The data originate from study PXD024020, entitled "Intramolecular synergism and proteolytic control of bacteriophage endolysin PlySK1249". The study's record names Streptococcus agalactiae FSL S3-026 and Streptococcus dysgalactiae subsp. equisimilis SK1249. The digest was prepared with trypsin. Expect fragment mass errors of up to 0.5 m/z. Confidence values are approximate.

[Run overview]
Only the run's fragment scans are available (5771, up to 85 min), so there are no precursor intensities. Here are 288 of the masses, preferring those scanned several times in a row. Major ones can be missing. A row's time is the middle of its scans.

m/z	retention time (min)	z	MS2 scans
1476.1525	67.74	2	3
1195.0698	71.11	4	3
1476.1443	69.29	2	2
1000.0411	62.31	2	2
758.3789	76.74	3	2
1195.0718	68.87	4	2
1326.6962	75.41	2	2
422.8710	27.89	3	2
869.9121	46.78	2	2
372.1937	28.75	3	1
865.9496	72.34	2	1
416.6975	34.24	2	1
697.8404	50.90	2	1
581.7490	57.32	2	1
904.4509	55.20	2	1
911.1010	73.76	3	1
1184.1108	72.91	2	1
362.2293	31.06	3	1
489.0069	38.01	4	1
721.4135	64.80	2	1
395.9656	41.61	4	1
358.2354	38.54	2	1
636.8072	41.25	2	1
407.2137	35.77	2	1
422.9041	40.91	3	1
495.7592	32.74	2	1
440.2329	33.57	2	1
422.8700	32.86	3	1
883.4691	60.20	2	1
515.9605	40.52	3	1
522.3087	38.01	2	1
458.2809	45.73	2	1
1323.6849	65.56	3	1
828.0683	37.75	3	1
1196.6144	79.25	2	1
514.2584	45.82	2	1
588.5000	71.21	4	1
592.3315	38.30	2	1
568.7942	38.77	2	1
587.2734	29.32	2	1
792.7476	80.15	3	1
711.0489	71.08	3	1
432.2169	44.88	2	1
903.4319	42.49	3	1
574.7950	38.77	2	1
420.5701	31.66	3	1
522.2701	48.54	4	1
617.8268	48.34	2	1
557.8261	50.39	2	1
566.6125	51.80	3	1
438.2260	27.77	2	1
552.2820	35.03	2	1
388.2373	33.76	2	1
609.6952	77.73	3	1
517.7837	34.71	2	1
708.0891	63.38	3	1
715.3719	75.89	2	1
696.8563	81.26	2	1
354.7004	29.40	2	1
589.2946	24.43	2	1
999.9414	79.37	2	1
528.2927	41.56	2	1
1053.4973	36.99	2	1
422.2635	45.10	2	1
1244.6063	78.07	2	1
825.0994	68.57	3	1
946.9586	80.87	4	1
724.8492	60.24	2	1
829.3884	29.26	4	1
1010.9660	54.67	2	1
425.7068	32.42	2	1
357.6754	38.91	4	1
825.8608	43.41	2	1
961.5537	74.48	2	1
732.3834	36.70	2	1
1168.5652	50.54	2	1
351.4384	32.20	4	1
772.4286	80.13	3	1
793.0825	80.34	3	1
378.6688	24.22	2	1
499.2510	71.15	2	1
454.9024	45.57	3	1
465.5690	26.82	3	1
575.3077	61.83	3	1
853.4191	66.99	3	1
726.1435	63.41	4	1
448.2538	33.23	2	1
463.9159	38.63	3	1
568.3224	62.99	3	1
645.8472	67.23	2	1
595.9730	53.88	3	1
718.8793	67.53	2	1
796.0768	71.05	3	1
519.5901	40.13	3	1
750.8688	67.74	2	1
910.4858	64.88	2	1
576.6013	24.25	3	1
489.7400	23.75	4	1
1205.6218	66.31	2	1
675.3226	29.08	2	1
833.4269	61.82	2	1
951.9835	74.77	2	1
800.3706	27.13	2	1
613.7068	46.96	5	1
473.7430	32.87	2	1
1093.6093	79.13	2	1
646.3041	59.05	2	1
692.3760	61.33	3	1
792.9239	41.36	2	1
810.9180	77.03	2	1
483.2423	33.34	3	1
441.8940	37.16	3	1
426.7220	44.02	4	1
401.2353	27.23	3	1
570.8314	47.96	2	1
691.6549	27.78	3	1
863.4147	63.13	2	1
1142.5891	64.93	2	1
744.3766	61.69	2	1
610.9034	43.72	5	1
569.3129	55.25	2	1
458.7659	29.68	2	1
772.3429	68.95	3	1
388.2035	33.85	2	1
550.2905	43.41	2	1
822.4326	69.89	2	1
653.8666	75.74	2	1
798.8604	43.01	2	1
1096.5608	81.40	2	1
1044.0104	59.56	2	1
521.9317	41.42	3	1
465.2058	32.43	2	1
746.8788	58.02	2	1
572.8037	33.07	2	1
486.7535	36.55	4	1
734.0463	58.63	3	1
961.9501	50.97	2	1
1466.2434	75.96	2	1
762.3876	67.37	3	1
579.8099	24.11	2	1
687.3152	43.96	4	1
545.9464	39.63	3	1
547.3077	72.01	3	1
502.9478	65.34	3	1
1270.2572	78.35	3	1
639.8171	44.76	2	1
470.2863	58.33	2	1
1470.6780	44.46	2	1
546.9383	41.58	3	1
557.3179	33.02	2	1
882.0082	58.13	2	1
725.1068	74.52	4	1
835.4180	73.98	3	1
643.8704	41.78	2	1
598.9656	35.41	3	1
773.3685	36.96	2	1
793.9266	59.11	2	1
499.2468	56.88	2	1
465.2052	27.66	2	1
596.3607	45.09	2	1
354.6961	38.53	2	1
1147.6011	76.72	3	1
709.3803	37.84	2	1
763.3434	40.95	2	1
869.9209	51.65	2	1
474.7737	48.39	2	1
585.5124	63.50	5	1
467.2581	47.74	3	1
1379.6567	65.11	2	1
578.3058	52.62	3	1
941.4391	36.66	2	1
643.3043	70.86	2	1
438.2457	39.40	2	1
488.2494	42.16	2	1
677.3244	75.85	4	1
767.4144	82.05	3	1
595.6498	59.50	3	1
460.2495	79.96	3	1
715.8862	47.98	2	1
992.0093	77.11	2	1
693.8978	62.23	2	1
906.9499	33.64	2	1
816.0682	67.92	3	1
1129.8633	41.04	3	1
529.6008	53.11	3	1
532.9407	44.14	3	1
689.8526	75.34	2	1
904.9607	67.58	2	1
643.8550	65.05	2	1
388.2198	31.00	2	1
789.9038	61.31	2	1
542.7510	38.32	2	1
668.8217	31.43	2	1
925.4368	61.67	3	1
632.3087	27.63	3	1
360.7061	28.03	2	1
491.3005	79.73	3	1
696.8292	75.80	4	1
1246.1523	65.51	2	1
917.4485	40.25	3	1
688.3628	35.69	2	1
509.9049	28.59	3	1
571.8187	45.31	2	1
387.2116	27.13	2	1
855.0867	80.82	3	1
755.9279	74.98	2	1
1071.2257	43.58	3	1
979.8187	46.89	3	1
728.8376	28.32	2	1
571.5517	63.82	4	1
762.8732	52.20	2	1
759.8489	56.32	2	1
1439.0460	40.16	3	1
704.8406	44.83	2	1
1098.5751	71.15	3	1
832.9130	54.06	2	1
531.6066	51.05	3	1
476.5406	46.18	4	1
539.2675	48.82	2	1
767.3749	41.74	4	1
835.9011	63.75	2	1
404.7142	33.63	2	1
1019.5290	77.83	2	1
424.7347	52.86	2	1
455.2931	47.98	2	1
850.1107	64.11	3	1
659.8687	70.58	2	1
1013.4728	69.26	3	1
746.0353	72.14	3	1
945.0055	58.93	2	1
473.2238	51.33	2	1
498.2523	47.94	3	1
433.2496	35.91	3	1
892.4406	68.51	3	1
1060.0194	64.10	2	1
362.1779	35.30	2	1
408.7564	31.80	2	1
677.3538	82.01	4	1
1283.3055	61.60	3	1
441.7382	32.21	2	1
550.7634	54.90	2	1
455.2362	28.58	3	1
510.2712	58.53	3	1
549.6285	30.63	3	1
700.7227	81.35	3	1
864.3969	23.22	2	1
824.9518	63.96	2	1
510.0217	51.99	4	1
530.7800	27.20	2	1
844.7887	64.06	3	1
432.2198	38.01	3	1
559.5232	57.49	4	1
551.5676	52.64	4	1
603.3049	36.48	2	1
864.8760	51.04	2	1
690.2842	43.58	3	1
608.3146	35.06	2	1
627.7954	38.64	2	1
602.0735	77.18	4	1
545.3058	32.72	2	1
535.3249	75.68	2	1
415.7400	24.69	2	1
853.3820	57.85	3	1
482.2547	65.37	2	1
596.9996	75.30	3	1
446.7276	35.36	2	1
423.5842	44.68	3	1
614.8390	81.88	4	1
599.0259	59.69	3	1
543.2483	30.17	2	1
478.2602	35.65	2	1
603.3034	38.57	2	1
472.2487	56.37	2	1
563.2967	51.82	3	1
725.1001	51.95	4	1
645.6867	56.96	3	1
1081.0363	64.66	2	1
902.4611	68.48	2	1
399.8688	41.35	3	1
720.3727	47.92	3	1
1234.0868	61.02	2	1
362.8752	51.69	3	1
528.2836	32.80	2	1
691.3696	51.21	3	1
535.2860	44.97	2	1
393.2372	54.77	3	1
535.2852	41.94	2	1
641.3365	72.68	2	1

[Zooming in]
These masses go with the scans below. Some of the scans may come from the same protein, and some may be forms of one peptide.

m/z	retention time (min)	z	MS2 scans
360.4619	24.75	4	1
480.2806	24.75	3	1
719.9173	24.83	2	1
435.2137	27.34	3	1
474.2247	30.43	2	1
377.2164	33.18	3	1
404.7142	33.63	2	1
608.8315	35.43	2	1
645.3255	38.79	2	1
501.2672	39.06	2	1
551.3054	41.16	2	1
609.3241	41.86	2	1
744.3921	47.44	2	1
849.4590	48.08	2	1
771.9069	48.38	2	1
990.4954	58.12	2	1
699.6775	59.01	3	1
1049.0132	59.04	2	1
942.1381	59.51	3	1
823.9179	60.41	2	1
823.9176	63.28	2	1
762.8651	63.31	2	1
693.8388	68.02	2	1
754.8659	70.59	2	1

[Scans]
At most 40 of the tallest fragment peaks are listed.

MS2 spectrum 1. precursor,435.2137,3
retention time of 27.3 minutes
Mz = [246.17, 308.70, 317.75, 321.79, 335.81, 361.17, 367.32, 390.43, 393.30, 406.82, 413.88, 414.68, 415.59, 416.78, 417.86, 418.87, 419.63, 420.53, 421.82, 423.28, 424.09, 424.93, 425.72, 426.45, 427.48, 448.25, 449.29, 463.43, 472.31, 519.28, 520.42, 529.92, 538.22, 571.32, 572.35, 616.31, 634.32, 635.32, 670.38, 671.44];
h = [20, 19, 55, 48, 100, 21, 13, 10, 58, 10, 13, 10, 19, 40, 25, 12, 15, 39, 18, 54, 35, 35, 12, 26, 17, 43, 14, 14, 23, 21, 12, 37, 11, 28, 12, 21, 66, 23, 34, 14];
Top hit: NNKDVVDASDAR (0.99)
From: ABC transporter substrate-binding protein (AX245_04435, A0A076YUJ2)
Assigned peaks: 246.17 -> y2 +AR | 361.17 -> y3 +D | 448.25 -> y4 +S | 519.28 -> y5 +A | 634.32 -> y6 +D | 317.75 -> y6(2+) | 367.32 -> y7(2+) +V | 416.78 -> y8(2+) +V | 538.22 -> y10(2+) +KD | 571.32 -> b5 | 670.38 -> b6 +V | 335.81 -> b6(2+) | 393.30 -> b7(2+) +D | 529.92 -> b10(2+) +ASD | 463.43 -> b9-18(2+) | 472.31 -> b4 or b9(2+) | 449.29 -> y4 isotope | 572.35 -> b5 isotope | 635.32 -> y6 isotope | 671.44 -> b6 isotope

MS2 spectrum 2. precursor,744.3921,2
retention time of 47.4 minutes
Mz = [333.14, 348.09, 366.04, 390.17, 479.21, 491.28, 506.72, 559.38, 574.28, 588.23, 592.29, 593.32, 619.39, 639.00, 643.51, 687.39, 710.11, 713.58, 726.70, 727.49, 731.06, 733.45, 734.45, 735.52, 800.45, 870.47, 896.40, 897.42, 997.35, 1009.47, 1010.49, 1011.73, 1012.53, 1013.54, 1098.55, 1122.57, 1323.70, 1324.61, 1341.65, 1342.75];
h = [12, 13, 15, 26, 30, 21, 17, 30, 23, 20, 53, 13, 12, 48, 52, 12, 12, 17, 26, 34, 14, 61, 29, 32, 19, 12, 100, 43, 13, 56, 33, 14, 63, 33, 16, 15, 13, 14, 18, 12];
Top hit: TTYIIYNQTGSVK (0.99)
From: ABC transporter substrate-binding protein (AX245_04435, A0A076YUJ2)
Assigned peaks: 333.14 -> y3 +SVK | 390.17 -> y4 +G | 491.28 -> y5 +T | 619.39 -> y6 +Q | 733.45 -> y7 +N | 896.40 -> y8 +Y | 1009.47 -> y9 +I | 1122.57 -> y10 +I | 643.51 -> y11(2+) +Y | 366.04 -> b3 +TTY | 479.21 -> b4 +I | 592.29 -> b5 +I | 997.35 -> b8 +YNQ | 1098.55 -> b9 +T | 1341.65 -> b12 +GSV | 348.09 -> b3-18 | 574.28 -> b5-18 | 1323.70 -> b12-18 | 1324.61 -> b12-17 | 735.52 -> precursor-18(2+) | 593.32 -> b5 isotope | 734.45 -> y7 isotope | 897.42 -> y8 isotope | 1010.49 -> y9 isotope | 1342.75 -> b12 isotope

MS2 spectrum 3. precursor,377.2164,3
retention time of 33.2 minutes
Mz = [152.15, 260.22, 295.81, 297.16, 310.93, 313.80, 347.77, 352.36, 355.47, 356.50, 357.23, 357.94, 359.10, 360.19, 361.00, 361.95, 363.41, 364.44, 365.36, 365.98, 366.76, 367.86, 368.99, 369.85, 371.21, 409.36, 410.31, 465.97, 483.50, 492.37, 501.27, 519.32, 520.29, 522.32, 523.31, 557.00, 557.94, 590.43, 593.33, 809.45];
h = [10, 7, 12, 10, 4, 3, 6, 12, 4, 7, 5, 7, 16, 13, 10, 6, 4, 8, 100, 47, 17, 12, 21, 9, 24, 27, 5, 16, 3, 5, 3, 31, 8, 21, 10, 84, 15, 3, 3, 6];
Top hit: QALNLATDRK (0.99)
From: ABC transporter substrate-binding protein (AX245_04435, A0A076YUJ2)
Assigned peaks: 152.15 -> y2(2+) +RK | 519.32 -> y4 +TD | 260.22 -> y4(2+) | 590.43 -> y5 +A | 295.81 -> y5(2+) | 352.36 -> y6(2+) +L | 409.36 -> y7(2+) +N | 465.97 -> y8(2+) +L | 522.32 -> b5-18 | 593.33 -> b6-18 | 297.16 -> b6-18(2+) | 347.77 -> b7-18(2+) | 809.45 -> b8-18 | 371.21 -> precursor-18(3+) | 520.29 -> y4 isotope | 523.31 -> b5-18 isotope

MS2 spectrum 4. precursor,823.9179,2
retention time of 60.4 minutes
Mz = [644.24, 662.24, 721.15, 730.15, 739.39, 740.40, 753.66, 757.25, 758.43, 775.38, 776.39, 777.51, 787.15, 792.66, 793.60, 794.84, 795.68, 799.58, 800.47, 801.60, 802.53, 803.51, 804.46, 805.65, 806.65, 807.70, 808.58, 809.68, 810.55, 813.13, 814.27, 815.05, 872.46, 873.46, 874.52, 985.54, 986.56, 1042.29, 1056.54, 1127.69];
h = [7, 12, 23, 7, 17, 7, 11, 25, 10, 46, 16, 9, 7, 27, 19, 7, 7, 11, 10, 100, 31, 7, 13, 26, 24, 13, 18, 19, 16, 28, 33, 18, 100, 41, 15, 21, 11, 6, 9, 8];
Top hit: STWESALPGLTVEEK (0.90)
From: ABC transporter substrate-binding protein (AX245_04435, A0A076YUJ2)
Assigned peaks: 775.38 -> y7 | 872.46 -> y8 +P | 985.54 -> y9 +L | 1056.54 -> y10 +A | 730.15 -> y13(2+) +WES | 662.24 -> b6 | 644.24 -> b6-18 | 776.39 -> y7 isotope | 873.46 -> y8 isotope | 986.56 -> y9 isotope

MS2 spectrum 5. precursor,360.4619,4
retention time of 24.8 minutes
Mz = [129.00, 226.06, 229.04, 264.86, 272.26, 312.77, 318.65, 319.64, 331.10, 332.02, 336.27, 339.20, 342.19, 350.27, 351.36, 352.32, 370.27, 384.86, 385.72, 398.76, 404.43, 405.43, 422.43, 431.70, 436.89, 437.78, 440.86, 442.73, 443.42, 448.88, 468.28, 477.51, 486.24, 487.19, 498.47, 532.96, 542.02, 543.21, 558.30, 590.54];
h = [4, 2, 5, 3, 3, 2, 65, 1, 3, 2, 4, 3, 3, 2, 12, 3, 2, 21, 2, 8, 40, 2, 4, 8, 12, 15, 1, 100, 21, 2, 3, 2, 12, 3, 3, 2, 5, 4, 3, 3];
Top hit: IDKEGKPKPDLAK (0.99)
From: ABC transporter substrate-binding protein (AX245_04435, A0A076YUJ2)
Assigned peaks: 331.10 -> y3 +LAK | 318.65 -> y9(3+) | 404.43 -> y11(3+) +KE | 442.73 -> y12(3+) +D | 229.04 -> b2 +ID | 486.24 -> b4 +KE | 431.70 -> b12(3+) | 129.00 -> y1-18 | 339.20 -> b3-18 | 384.86 -> y7(2+) or b7(2+) | 436.89 -> y12-18(3+) or y12-17(3+) | 487.19 -> b4 isotope

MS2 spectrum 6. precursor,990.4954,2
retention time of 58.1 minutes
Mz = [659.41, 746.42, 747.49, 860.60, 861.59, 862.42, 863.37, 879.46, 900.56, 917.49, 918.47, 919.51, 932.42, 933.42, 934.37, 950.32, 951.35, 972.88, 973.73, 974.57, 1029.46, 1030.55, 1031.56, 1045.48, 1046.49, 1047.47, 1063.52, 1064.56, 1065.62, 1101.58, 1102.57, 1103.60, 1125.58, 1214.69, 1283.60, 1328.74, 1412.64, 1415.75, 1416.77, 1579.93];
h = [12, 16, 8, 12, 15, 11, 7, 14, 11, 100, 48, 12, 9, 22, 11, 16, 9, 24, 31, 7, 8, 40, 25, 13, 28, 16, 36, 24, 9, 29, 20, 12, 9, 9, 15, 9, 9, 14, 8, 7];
Top hit: NTDAYSNLAIGNSGSNLLR (0.99)
From: ABC transporter substrate-binding protein (AX245_04435, A0A076YUJ2)
Assigned peaks: 659.41 -> y6 | 746.42 -> y7 +S | 860.60 -> y8 +N | 917.49 -> y9 +G | 1030.55 -> y10 +I | 1101.58 -> y11 +A | 1214.69 -> y12 +L | 1328.74 -> y13 +N | 1415.75 -> y14 +S | 879.46 -> b8 | 950.32 -> b9 +A | 1063.52 -> b10 +I | 932.42 -> b9-18 | 933.42 -> b9-17 | 1045.48 -> b10-18 | 1046.49 -> b10-17 | 747.49 -> y7 isotope | 918.47 -> y9 isotope | 934.37 -> b9-17 isotope | 951.35 -> b9 isotope | 1031.56 -> y10 isotope | 1047.47 -> b10-17 isotope | 1064.56 -> b10 isotope | 1416.77 -> y14 isotope

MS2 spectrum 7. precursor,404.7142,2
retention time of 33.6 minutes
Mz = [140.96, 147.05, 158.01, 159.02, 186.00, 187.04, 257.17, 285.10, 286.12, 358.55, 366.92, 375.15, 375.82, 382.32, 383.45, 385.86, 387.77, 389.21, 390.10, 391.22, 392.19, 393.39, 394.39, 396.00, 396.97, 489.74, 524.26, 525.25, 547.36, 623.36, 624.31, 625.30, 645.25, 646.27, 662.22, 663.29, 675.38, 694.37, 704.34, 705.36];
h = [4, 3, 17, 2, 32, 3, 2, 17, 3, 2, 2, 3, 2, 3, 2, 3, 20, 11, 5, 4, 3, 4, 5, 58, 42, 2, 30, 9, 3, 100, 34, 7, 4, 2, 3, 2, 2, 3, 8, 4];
Top hit: NAVDYVK (0.95)
From: ABC transporter substrate-binding protein (AX245_04435, A0A076YUJ2)
Assigned peaks: 147.05 -> y1 +K | 524.26 -> y4 +DYV | 623.36 -> y5 +V | 694.37 -> y6 +A | 186.00 -> b2 +NA | 285.10 -> b3 +V | 662.22 -> b6 +DYV | 645.25 -> b6-17 | 158.01 -> a2 | 257.17 -> a3 | 396.00 -> precursor-18(2+) | 525.25 -> y4 isotope | 624.31 -> y5 isotope | 646.27 -> b6-17 isotope | 663.29 -> b6 isotope

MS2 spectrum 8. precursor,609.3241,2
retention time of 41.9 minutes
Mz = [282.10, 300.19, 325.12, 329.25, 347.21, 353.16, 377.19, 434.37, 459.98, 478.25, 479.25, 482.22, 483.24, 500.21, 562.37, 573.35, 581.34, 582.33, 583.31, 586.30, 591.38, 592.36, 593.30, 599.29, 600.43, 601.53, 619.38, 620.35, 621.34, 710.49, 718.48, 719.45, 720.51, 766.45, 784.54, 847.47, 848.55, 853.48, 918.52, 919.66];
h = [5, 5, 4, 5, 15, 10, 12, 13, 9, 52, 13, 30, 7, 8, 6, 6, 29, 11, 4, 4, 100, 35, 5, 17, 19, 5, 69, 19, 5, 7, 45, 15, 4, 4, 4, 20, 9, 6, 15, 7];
Top hit: EGLAEVGQSSLK (0.99)
From: ABC transporter substrate-binding protein (AX245_04435, A0A076YUJ2)
Assigned peaks: 347.21 -> y3 +SLK | 434.37 -> y4 +S | 562.37 -> y5 +Q | 619.38 -> y6 +G | 718.48 -> y7 +V | 847.47 -> y8 +E | 918.52 -> y9 +A | 459.98 -> y9(2+) | 300.19 -> b3 +EGL | 500.21 -> b5 +AE | 599.29 -> b6 +V | 784.54 -> b8 +GQ | 329.25 -> y3-18 | 282.10 -> b3-18 | 353.16 -> b4-18 | 482.22 -> b5-18 | 581.34 -> b6-18 | 766.45 -> b8-18 | 853.48 -> b9-18 | 600.43 -> precursor-18(2+) | 582.33 -> b6-18 isotope | 620.35 -> y6 isotope | 719.45 -> y7 isotope | 848.55 -> y8 isotope | 919.66 -> y9 isotope

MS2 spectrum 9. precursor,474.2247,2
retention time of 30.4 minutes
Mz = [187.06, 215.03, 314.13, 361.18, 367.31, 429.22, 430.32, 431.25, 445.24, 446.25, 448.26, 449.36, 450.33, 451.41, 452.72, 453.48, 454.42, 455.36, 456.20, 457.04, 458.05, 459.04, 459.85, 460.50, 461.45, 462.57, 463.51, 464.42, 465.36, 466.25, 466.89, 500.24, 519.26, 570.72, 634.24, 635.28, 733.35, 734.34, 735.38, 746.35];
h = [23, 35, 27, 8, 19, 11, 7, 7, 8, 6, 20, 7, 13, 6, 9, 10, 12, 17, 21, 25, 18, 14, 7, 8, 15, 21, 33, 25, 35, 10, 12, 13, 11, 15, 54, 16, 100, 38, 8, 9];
Against scan 1, this peptide measures about 356.18 Da lighter. Recurring here: that scan's y3, y4, y5, y6 and y7(2+). Shifted by that mass: that scan's b5 to 215.03 (b2 here), b6 to 314.13 (b3 here).
Top hit: DVVDASDAR (0.99)
From: ABC transporter substrate-binding protein (AX245_04435, A0A076YUJ2)
Assigned peaks: 361.18 -> y3 +DAR | 448.26 -> y4 +S | 519.26 -> y5 +A | 634.24 -> y6 +D | 733.35 -> y7 +V | 367.31 -> y7(2+) | 215.03 -> b2 +DV | 314.13 -> b3 +V | 429.22 -> b4 +D | 500.24 -> b5 +A | 187.06 -> a2 | 465.36 -> precursor-18(2+) | 449.36 -> y4 isotope | 635.28 -> y6 isotope | 734.34 -> y7 isotope

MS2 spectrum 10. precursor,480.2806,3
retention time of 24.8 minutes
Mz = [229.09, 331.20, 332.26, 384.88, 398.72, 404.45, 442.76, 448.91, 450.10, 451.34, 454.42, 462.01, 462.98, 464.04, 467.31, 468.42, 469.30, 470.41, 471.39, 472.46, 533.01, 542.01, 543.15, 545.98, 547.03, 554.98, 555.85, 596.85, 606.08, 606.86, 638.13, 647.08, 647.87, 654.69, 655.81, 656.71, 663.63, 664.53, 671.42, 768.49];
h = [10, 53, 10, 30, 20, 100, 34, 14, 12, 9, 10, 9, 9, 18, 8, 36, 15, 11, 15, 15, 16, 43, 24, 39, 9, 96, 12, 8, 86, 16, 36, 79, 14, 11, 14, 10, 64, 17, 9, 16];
Same neutral mass as scan 5, in a different charge state and at about the same time. Recurring here: that scan's b2, y3, y11(3+) and y12(3+).
Top hit: IDKEGKPKPDLAK (0.99)
From: ABC transporter substrate-binding protein (AX245_04435, A0A076YUJ2)
Assigned peaks: 331.20 -> y3 +LAK | 542.01 -> y10(2+) | 606.08 -> y11(2+) +K | 404.45 -> y11(3+) | 663.63 -> y12(2+) +D | 442.76 -> y12(3+) | 229.09 -> b2 +ID | 554.98 -> b10(2+) | 647.08 -> b12(2+) +LA | 545.98 -> b10-18(2+) | 384.88 -> y7(2+) or b7(2+) | 448.91 -> y8(2+) or b8(2+) | 671.42 -> y6 or b6 | 768.49 -> y7 or b7

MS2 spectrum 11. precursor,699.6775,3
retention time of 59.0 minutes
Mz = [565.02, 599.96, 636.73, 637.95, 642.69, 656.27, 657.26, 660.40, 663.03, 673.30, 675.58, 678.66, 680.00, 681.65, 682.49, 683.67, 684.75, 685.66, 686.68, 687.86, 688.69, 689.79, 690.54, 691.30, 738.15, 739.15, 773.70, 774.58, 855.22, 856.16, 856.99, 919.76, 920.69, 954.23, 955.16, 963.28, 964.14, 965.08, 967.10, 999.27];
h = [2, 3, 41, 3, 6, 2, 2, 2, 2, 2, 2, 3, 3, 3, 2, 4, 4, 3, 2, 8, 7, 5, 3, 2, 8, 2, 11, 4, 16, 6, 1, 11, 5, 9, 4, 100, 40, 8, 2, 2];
Top hit: TASEYAYLATESHLLNADK (0.90)
From: ABC transporter substrate-binding protein (AX245_04435, A0A076YUJ2)
Assigned peaks: 673.30 -> y6 | 599.96 -> y11(2+) | 773.70 -> y14(2+) +AYL | 855.22 -> y15(2+) +Y | 919.76 -> y16(2+) +E | 963.28 -> y17(2+) +S | 954.23 -> y17-18(2+)

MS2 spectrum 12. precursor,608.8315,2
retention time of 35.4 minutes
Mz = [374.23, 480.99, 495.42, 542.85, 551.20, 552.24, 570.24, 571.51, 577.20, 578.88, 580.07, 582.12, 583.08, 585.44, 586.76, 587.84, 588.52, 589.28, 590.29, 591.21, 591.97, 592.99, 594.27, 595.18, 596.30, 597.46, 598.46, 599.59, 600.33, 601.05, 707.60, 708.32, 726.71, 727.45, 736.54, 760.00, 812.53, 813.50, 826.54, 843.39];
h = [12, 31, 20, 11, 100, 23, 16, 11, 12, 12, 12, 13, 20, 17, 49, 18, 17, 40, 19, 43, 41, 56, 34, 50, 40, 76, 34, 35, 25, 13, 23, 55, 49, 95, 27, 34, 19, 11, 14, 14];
Top hit: INSGDIKDLNK (0.90)
From: ABC transporter substrate-binding protein (AX245_04435, A0A076YUJ2)
Assigned peaks: 374.23 -> y3 +LNK | 495.42 -> y9(2+) | 843.39 -> b8 | 599.59 -> precursor-18(2+)

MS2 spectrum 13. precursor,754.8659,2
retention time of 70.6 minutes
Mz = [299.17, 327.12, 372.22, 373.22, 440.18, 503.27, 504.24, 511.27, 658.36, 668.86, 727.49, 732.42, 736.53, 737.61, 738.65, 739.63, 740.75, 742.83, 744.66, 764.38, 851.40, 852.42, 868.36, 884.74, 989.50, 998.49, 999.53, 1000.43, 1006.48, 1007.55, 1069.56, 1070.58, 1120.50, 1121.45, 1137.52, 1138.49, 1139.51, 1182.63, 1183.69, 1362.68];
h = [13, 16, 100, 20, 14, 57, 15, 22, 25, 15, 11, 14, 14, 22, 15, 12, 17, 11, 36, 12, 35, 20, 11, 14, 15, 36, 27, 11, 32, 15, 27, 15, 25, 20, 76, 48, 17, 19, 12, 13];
Top hit: YYLAFSNFMPQK (0.99)
From: ABC transporter substrate-binding protein (AX245_04435, A0A076YUJ2)
Assigned peaks: 372.22 -> y3 +PQK | 503.27 -> y4 +M | 764.38 -> y6 +NF | 851.40 -> y7 +S | 998.49 -> y8 +F | 1069.56 -> y9 +A | 1182.63 -> y10 +L | 327.12 -> b2 +YY | 440.18 -> b3 +L | 511.27 -> b4 +A | 658.36 -> b5 +F | 1006.48 -> b8 +SNF | 1137.52 -> b9 +M | 1362.68 -> b11 +PQ | 989.50 -> b8-17 | 1120.50 -> b9-17 | 299.17 -> a2 | 373.22 -> y3 isotope | 504.24 -> y4 isotope | 852.42 -> y7 isotope | 999.53 -> y8 isotope | 1007.55 -> b8 isotope | 1070.58 -> y9 isotope | 1121.45 -> b9-17 isotope | 1138.49 -> b9 isotope | 1183.69 -> y10 isotope

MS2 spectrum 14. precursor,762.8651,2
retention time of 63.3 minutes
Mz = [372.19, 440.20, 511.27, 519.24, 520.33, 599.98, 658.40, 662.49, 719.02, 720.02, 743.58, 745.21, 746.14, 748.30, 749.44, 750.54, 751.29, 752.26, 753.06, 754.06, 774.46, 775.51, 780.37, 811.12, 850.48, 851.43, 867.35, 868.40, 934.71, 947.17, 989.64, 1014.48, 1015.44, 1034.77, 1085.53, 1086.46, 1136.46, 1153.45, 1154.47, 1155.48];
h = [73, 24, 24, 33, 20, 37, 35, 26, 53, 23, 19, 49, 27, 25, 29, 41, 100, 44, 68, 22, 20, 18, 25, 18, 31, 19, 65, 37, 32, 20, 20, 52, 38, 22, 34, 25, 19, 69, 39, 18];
Compared with scan 13, this peptide measures about 16.00 Da heavier. The peaks in common include that scan's b3, b4, b5 and y3. Moved by the same mass: that scan's b9 to 1153.45, y4 to 519.24, y6 to 780.37, y7 to 867.35, y8 to 1014.48.
Top hit: YYLAFSNFM(ox)PQK (0.99)
From: ABC transporter substrate-binding protein (AX245_04435, A0A076YUJ2)
Assigned peaks: 372.19 -> y3 +PQK | 519.24 -> y4 +M(ox) | 780.37 -> y6 +NF | 867.35 -> y7 +S | 1014.48 -> y8 +F | 1085.53 -> y9 +A | 599.98 -> y10(2+) +L | 440.20 -> b3 +YYL | 511.27 -> b4 +A | 658.40 -> b5 +F | 745.21 -> b6 +S | 1153.45 -> b9 +NFM(ox) | 1136.46 -> b9-17 | 746.14 -> b6 isotope | 868.40 -> y7 isotope | 1015.44 -> y8 isotope | 1086.46 -> y9 isotope | 1154.47 -> b9 isotope

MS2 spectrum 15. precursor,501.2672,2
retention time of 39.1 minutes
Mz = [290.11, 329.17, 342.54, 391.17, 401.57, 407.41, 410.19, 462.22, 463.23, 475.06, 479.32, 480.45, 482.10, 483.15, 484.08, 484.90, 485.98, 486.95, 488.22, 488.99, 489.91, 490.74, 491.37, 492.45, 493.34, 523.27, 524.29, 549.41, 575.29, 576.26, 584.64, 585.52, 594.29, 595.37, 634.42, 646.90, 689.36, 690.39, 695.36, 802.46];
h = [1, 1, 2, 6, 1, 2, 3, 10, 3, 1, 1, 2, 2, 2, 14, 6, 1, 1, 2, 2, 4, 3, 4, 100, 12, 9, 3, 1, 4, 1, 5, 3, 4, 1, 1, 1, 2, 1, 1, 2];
Top hit: QALNLATDR (0.90)
From: ABC transporter substrate-binding protein (AX245_04435, A0A076YUJ2)
Assigned peaks: 391.17 -> y3 +TDR | 462.22 -> y4 +A | 575.29 -> y5 +L | 689.36 -> y6 +N | 802.46 -> y7 +L | 410.19 -> b4-17 | 523.27 -> b5-17 | 594.29 -> b6-17 | 492.45 -> precursor-18(2+) | 463.23 -> y4 isotope | 524.29 -> b5-17 isotope | 576.26 -> y5 isotope | 595.37 -> b6-17 isotope | 690.39 -> y6 isotope

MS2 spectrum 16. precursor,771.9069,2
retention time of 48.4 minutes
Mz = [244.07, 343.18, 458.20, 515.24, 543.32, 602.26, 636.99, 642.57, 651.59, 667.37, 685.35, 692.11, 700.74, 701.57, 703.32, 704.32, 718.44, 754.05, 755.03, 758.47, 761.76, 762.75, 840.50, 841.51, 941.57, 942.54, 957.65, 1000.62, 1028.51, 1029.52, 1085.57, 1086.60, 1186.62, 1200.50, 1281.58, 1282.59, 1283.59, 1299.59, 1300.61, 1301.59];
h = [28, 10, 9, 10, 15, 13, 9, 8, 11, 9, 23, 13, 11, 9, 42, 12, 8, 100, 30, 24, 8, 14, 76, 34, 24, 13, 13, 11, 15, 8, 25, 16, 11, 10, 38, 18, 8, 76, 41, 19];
Top hit: AAVDTGSTPAESLVPK (0.99)
From: ABC transporter substrate-binding protein (AX245_04435, A0A076YUJ2)
Assigned peaks: 244.07 -> y2 +PK | 343.18 -> y3 +V | 543.32 -> y5 +SL | 840.50 -> y8 +PAE | 941.57 -> y9 +T | 1028.51 -> y10 +S | 1085.57 -> y11 +G | 1186.62 -> y12 +T | 651.59 -> y13(2+) +D | 458.20 -> b5 | 515.24 -> b6 +G | 602.26 -> b7 +S | 703.32 -> b8 +T | 1200.50 -> b13 | 1299.59 -> b14 +V | 642.57 -> y13-18(2+) | 685.35 -> b8-18 | 1281.58 -> b14-18 | 762.75 -> precursor-18(2+) | 704.32 -> b8 isotope | 841.51 -> y8 isotope | 942.54 -> y9 isotope | 1029.52 -> y10 isotope | 1086.60 -> y11 isotope | 1282.59 -> b14-18 isotope | 1300.61 -> b14 isotope

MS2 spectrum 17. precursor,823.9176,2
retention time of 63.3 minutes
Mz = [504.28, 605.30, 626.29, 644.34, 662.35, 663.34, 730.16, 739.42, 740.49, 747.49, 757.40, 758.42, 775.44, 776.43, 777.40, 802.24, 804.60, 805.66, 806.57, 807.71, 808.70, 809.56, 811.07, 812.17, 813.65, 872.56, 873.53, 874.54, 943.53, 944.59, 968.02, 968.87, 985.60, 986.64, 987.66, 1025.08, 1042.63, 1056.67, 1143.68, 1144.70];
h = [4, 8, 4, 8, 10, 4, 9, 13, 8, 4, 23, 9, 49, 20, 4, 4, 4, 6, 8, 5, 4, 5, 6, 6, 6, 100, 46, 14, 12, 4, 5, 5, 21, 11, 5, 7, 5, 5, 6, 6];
Same precursor as scan 4, but 3 min later. Shared peaks include that scan's b6, y8, y9, y10 and y13(2+).
Top hit: STWESALPGLTVEEK (0.99)
From: ABC transporter substrate-binding protein (AX245_04435, A0A076YUJ2)
Assigned peaks: 605.30 -> y5 | 872.56 -> y8 +PGL | 985.60 -> y9 +L | 1056.67 -> y10 +A | 730.16 -> y13(2+) +WES | 662.35 -> b6 | 1042.63 -> b10 | 644.34 -> b6-18 | 757.40 -> b7-18 | 775.44 -> y7 or b7 | 663.34 -> b6 isotope | 873.53 -> y8 isotope | 986.64 -> y9 isotope

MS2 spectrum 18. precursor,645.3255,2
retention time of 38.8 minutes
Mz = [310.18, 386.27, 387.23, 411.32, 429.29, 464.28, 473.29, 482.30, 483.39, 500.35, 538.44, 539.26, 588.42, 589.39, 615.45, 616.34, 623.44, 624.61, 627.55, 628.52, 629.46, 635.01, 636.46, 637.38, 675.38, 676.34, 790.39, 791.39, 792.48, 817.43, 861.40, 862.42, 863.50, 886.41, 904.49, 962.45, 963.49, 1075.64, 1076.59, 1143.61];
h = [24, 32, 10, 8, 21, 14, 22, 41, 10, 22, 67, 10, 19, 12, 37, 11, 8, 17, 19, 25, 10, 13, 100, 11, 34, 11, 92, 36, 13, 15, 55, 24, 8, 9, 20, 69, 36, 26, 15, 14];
Top hit: LTITADSDSPAAK (0.90)
From: ABC transporter substrate-binding protein (AX245_04435, A0A076YUJ2)
Assigned peaks: 386.27 -> y4 | 473.29 -> y5 +S | 588.42 -> y6 +D | 675.38 -> y7 +S | 790.39 -> y8 +D | 861.40 -> y9 +A | 962.45 -> y10 +T | 1075.64 -> y11 +I | 538.44 -> y11(2+) | 429.29 -> b4 | 500.35 -> b5 +A | 615.45 -> b6 +D | 817.43 -> b8 +SD | 904.49 -> b9 +S | 1143.61 -> b12 +PAA | 310.18 -> b3-18 | 411.32 -> b4-18 | 886.41 -> b9-18 | 636.46 -> precursor-18(2+) | 387.23 -> y4 isotope | 616.34 -> b6 isotope | 676.34 -> y7 isotope | 791.39 -> y8 isotope | 862.42 -> y9 isotope | 963.49 -> y10 isotope | 1076.59 -> y11 isotope

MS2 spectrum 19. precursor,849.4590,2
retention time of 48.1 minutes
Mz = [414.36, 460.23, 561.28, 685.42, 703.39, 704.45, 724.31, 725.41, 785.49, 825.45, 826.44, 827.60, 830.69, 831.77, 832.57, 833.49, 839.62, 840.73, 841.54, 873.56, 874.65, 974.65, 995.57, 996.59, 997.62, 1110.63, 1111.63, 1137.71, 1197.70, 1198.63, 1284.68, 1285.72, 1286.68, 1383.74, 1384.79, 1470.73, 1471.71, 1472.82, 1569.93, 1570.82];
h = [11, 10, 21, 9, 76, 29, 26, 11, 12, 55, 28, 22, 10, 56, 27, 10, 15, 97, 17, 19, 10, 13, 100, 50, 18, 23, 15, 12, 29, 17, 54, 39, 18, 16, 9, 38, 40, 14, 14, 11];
Top hit: KVSVSSDGLTYTATLR (0.99)
From: ABC transporter substrate-binding protein (AX245_04435, A0A076YUJ2)
Assigned peaks: 460.23 -> y4 | 561.28 -> y5 +T | 724.31 -> y6 +Y | 825.45 -> y7 +T | 995.57 -> y9 +GL | 1110.63 -> y10 +D | 1197.70 -> y11 +S | 1284.68 -> y12 +S | 1383.74 -> y13 +V | 1470.73 -> y14 +S | 1569.93 -> y15 +V | 785.49 -> y15(2+) | 414.36 -> b4 | 703.39 -> b7 +SSD | 873.56 -> b9 +GL | 974.65 -> b10 +T | 1137.71 -> b11 +Y | 685.42 -> b7-18 | 840.73 -> precursor-18(2+) | 704.45 -> b7 isotope | 725.41 -> y6 isotope | 826.44 -> y7 isotope | 874.65 -> b9 isotope | 996.59 -> y9 isotope | 1111.63 -> y10 isotope | 1198.63 -> y11 isotope | 1285.72 -> y12 isotope | 1384.79 -> y13 isotope | 1471.71 -> y14 isotope | 1570.82 -> y15 isotope

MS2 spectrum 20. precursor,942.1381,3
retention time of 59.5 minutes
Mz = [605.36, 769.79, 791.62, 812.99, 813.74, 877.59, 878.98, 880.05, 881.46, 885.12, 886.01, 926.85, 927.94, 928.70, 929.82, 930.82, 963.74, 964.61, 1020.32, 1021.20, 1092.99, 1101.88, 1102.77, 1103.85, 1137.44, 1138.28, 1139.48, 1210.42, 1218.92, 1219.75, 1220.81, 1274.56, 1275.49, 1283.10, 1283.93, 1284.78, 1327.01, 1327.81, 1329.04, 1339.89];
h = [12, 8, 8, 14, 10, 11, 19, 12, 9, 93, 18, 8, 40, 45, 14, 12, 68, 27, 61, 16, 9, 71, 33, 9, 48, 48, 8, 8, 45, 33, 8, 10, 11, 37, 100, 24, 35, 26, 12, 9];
Compared with scan 11, this peptide measures about 727.38 Da heavier. Moved by the same mass, divided by the ion's charge: that scan's y11(2+) to 963.74 (y18(2+) here), y14(2+) to 1137.44 (y21(2+) here), y15(2+) to 1218.92 (y22(2+) here), y17(2+) to 1327.01 (y24(2+) here).
Top hit: TASEYAYLATESHLLNADKINSGDIK (0.90)
From: ABC transporter substrate-binding protein (AX245_04435, A0A076YUJ2)
Assigned peaks: 877.59 -> y16(2+) | 927.94 -> y17(2+) +T | 963.74 -> y18(2+) +A | 1020.32 -> y19(2+) +L | 1101.88 -> y20(2+) +Y | 1137.44 -> y21(2+) +A | 1218.92 -> y22(2+) +Y | 1327.01 -> y24(2+) +SE | 885.12 -> y24(3+) | 1339.89 -> b25(2+) | 605.36 -> b6-18 | 881.46 -> b8-18 | 812.99 -> y15(2+) or y22(3+) | 1283.10 -> y23(2+) or b24(2+)

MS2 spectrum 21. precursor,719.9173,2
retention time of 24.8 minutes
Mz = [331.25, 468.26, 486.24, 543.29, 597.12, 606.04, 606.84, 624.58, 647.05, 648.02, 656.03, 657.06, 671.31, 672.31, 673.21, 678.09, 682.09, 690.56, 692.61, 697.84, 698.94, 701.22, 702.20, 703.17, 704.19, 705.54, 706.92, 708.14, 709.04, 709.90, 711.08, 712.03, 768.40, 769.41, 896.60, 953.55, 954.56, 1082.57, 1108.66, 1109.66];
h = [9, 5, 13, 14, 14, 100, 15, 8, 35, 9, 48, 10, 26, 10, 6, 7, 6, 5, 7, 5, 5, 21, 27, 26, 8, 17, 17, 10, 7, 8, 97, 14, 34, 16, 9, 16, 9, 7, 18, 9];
The same neutral mass as scan 10, in a different charge state and at about the same time. The peaks in common include that scan's b12(2+), y3 and y11(2+).
Top hit: IDKEGKPKPDLAK (0.99)
From: ABC transporter substrate-binding protein (AX245_04435, A0A076YUJ2)
Assigned peaks: 331.25 -> y3 +LAK | 768.40 -> y7 | 953.55 -> y9 +GK | 1082.57 -> y10 +E | 606.04 -> y11(2+) +K | 486.24 -> b4 | 1108.66 -> b10 | 647.05 -> b12(2+) +LA | 468.26 -> b4-18 | 543.29 -> b5 or y5 | 671.31 -> b6 or y6 | 896.60 -> y8 or b8 | 711.08 -> precursor-18(2+) | 769.41 -> y7 isotope | 954.56 -> y9 isotope | 1109.66 -> b10 isotope

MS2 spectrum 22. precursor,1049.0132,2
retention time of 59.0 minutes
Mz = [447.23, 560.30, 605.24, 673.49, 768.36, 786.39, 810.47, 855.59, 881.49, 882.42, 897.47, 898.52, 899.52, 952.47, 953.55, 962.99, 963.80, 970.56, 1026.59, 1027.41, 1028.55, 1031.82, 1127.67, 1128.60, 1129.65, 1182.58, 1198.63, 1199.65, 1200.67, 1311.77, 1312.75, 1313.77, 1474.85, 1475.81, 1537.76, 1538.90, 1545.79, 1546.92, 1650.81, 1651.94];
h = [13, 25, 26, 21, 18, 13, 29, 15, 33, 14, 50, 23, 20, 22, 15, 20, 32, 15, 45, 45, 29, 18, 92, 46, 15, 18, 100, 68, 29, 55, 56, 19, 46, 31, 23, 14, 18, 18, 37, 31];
Top hit: TASEYAYLATESHLLNADK (0.99)
From: ABC transporter substrate-binding protein (AX245_04435, A0A076YUJ2)
Assigned peaks: 447.23 -> y4 | 560.30 -> y5 +L | 673.49 -> y6 +L | 810.47 -> y7 +H | 897.47 -> y8 +S | 1026.59 -> y9 +E | 1127.67 -> y10 +T | 1198.63 -> y11 +A | 1311.77 -> y12 +L | 1474.85 -> y13 +Y | 1545.79 -> y14 +A | 962.99 -> y17(2+) +SEY | 786.39 -> b7 | 899.52 -> b8 +L | 970.56 -> b9 +A | 1537.76 -> b14 | 1650.81 -> b15 +L | 605.24 -> b6-18 | 768.36 -> b7-18 | 881.49 -> b8-18 | 952.47 -> b9-18 | 1182.58 -> b11-18 | 882.42 -> b8-18 isotope | 898.52 -> y8 isotope | 953.55 -> b9-18 isotope | 1128.60 -> y10 isotope | 1199.65 -> y11 isotope | 1312.75 -> y12 isotope | 1475.81 -> y13 isotope | 1538.90 -> b14 isotope | 1546.92 -> y14 isotope | 1651.94 -> b15 isotope

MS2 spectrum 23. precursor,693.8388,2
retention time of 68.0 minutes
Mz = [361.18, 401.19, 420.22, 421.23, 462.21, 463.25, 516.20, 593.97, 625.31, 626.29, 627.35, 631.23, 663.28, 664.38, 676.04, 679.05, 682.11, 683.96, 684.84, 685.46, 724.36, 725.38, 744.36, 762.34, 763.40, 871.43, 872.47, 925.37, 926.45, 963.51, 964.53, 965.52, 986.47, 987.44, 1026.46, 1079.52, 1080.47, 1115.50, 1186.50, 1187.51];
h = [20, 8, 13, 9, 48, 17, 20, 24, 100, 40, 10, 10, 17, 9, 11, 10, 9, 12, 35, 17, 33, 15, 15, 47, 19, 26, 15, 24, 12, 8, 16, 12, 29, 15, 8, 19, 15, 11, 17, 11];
Top hit: LSAEDFVYTWR (0.99)
From: ABC transporter substrate-binding protein (AX245_04435, A0A076YUJ2)
Assigned peaks: 361.18 -> y2 +WR | 462.21 -> y3 +T | 625.31 -> y4 +Y | 724.36 -> y5 +V | 871.43 -> y6 +F | 986.47 -> y7 +D | 1115.50 -> y8 +E | 1186.50 -> y9 +A | 593.97 -> y9(2+) | 401.19 -> b4 | 516.20 -> b5 +D | 663.28 -> b6 +F | 762.34 -> b7 +V | 925.37 -> b8 +Y | 1026.46 -> b9 +T | 744.36 -> b7-18 | 684.84 -> precursor-18(2+) | 463.25 -> y3 isotope | 626.29 -> y4 isotope | 664.38 -> b6 isotope | 725.38 -> y5 isotope | 763.40 -> b7 isotope | 872.47 -> y6 isotope | 926.45 -> b8 isotope | 987.44 -> y7 isotope | 1187.51 -> y9 isotope

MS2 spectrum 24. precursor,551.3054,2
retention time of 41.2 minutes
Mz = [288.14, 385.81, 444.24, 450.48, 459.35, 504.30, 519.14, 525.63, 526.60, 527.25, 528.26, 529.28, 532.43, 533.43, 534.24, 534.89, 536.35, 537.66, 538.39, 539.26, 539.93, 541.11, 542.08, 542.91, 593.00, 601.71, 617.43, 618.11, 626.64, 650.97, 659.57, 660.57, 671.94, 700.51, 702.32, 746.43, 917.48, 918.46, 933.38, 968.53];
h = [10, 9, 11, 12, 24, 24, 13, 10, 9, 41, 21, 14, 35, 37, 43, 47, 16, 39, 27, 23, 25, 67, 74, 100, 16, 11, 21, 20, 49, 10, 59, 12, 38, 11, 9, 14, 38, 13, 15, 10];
Compared with scan 6, the neutral mass is about 878.38 Da lighter. Recurring here: that scan's y6, y7 and y9.
Top hit: AIGNSGSNLLR (0.65) or another sequence or form (0.35)
From: ABC transporter substrate-binding protein (AX245_04435, A0A076YUJ2), if the peptide is right
Assigned peaks: 288.14 -> y2 +LR | 659.57 -> y6 | 746.43 -> y7 +S | 917.48 -> y9 +GN | 459.35 -> y9(2+) | 542.08 -> precursor-18(2+) | 660.57 -> y6 isotope | 918.46 -> y9 isotope

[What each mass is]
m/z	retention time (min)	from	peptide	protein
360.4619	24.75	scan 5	IDKEGKPKPDLAK	ABC transporter substrate-binding protein (A0A076YUJ2)
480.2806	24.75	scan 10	IDKEGKPKPDLAK	ABC transporter substrate-binding protein (A0A076YUJ2)
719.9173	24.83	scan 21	IDKEGKPKPDLAK	ABC transporter substrate-binding protein (A0A076YUJ2)
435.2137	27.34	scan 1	NNKDVVDASDAR	ABC transporter substrate-binding protein (A0A076YUJ2)
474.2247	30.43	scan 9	DVVDASDAR	ABC transporter substrate-binding protein (A0A076YUJ2)
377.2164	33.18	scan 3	QALNLATDRK	ABC transporter substrate-binding protein (A0A076YUJ2)
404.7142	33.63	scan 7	NAVDYVK	ABC transporter substrate-binding protein (A0A076YUJ2)
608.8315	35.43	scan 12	INSGDIKDLNK	ABC transporter substrate-binding protein (A0A076YUJ2)
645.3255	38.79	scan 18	LTITADSDSPAAK	ABC transporter substrate-binding protein (A0A076YUJ2)
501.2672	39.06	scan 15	QALNLATDR	ABC transporter substrate-binding protein (A0A076YUJ2)
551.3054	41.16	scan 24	AIGNSGSNLLR (uncertain)	ABC transporter substrate-binding protein (A0A076YUJ2), if the peptide is right
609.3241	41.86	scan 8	EGLAEVGQSSLK	ABC transporter substrate-binding protein (A0A076YUJ2)
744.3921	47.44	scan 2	TTYIIYNQTGSVK	ABC transporter substrate-binding protein (A0A076YUJ2)
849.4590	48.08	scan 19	KVSVSSDGLTYTATLR	ABC transporter substrate-binding protein (A0A076YUJ2)
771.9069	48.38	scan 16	AAVDTGSTPAESLVPK	ABC transporter substrate-binding protein (A0A076YUJ2)
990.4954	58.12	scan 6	NTDAYSNLAIGNSGSNLLR	ABC transporter substrate-binding protein (A0A076YUJ2)
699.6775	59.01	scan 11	TASEYAYLATESHLLNADK	ABC transporter substrate-binding protein (A0A076YUJ2)
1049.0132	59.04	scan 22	TASEYAYLATESHLLNADK	ABC transporter substrate-binding protein (A0A076YUJ2)
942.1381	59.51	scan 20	TASEYAYLATESHLLNADKINSGDIK	ABC transporter substrate-binding protein (A0A076YUJ2)
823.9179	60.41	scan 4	STWESALPGLTVEEK	ABC transporter substrate-binding protein (A0A076YUJ2)
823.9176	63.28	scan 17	STWESALPGLTVEEK	ABC transporter substrate-binding protein (A0A076YUJ2)
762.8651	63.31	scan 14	YYLAFSNFM(ox)PQK	ABC transporter substrate-binding protein (A0A076YUJ2)
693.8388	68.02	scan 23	LSAEDFVYTWR	ABC transporter substrate-binding protein (A0A076YUJ2)
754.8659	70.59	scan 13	YYLAFSNFMPQK	ABC transporter substrate-binding protein (A0A076YUJ2)

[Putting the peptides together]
- Scans 1, 2, 3, 4, 5, 6, 7, 8, 9, 10, 11, 12, 13, 14, 15, 16, 17, 18, 19, 20, 21, 22 and 23: 18 peptides of ABC transporter substrate-binding protein (AX245_04435, A0A076YUJ2). These scans cover residues 58-105, 116-126, 133-162, 185-196, 288-312, 321-330, 335-350 and 382-428 of its 553 residues. Scan 24 may belong here too.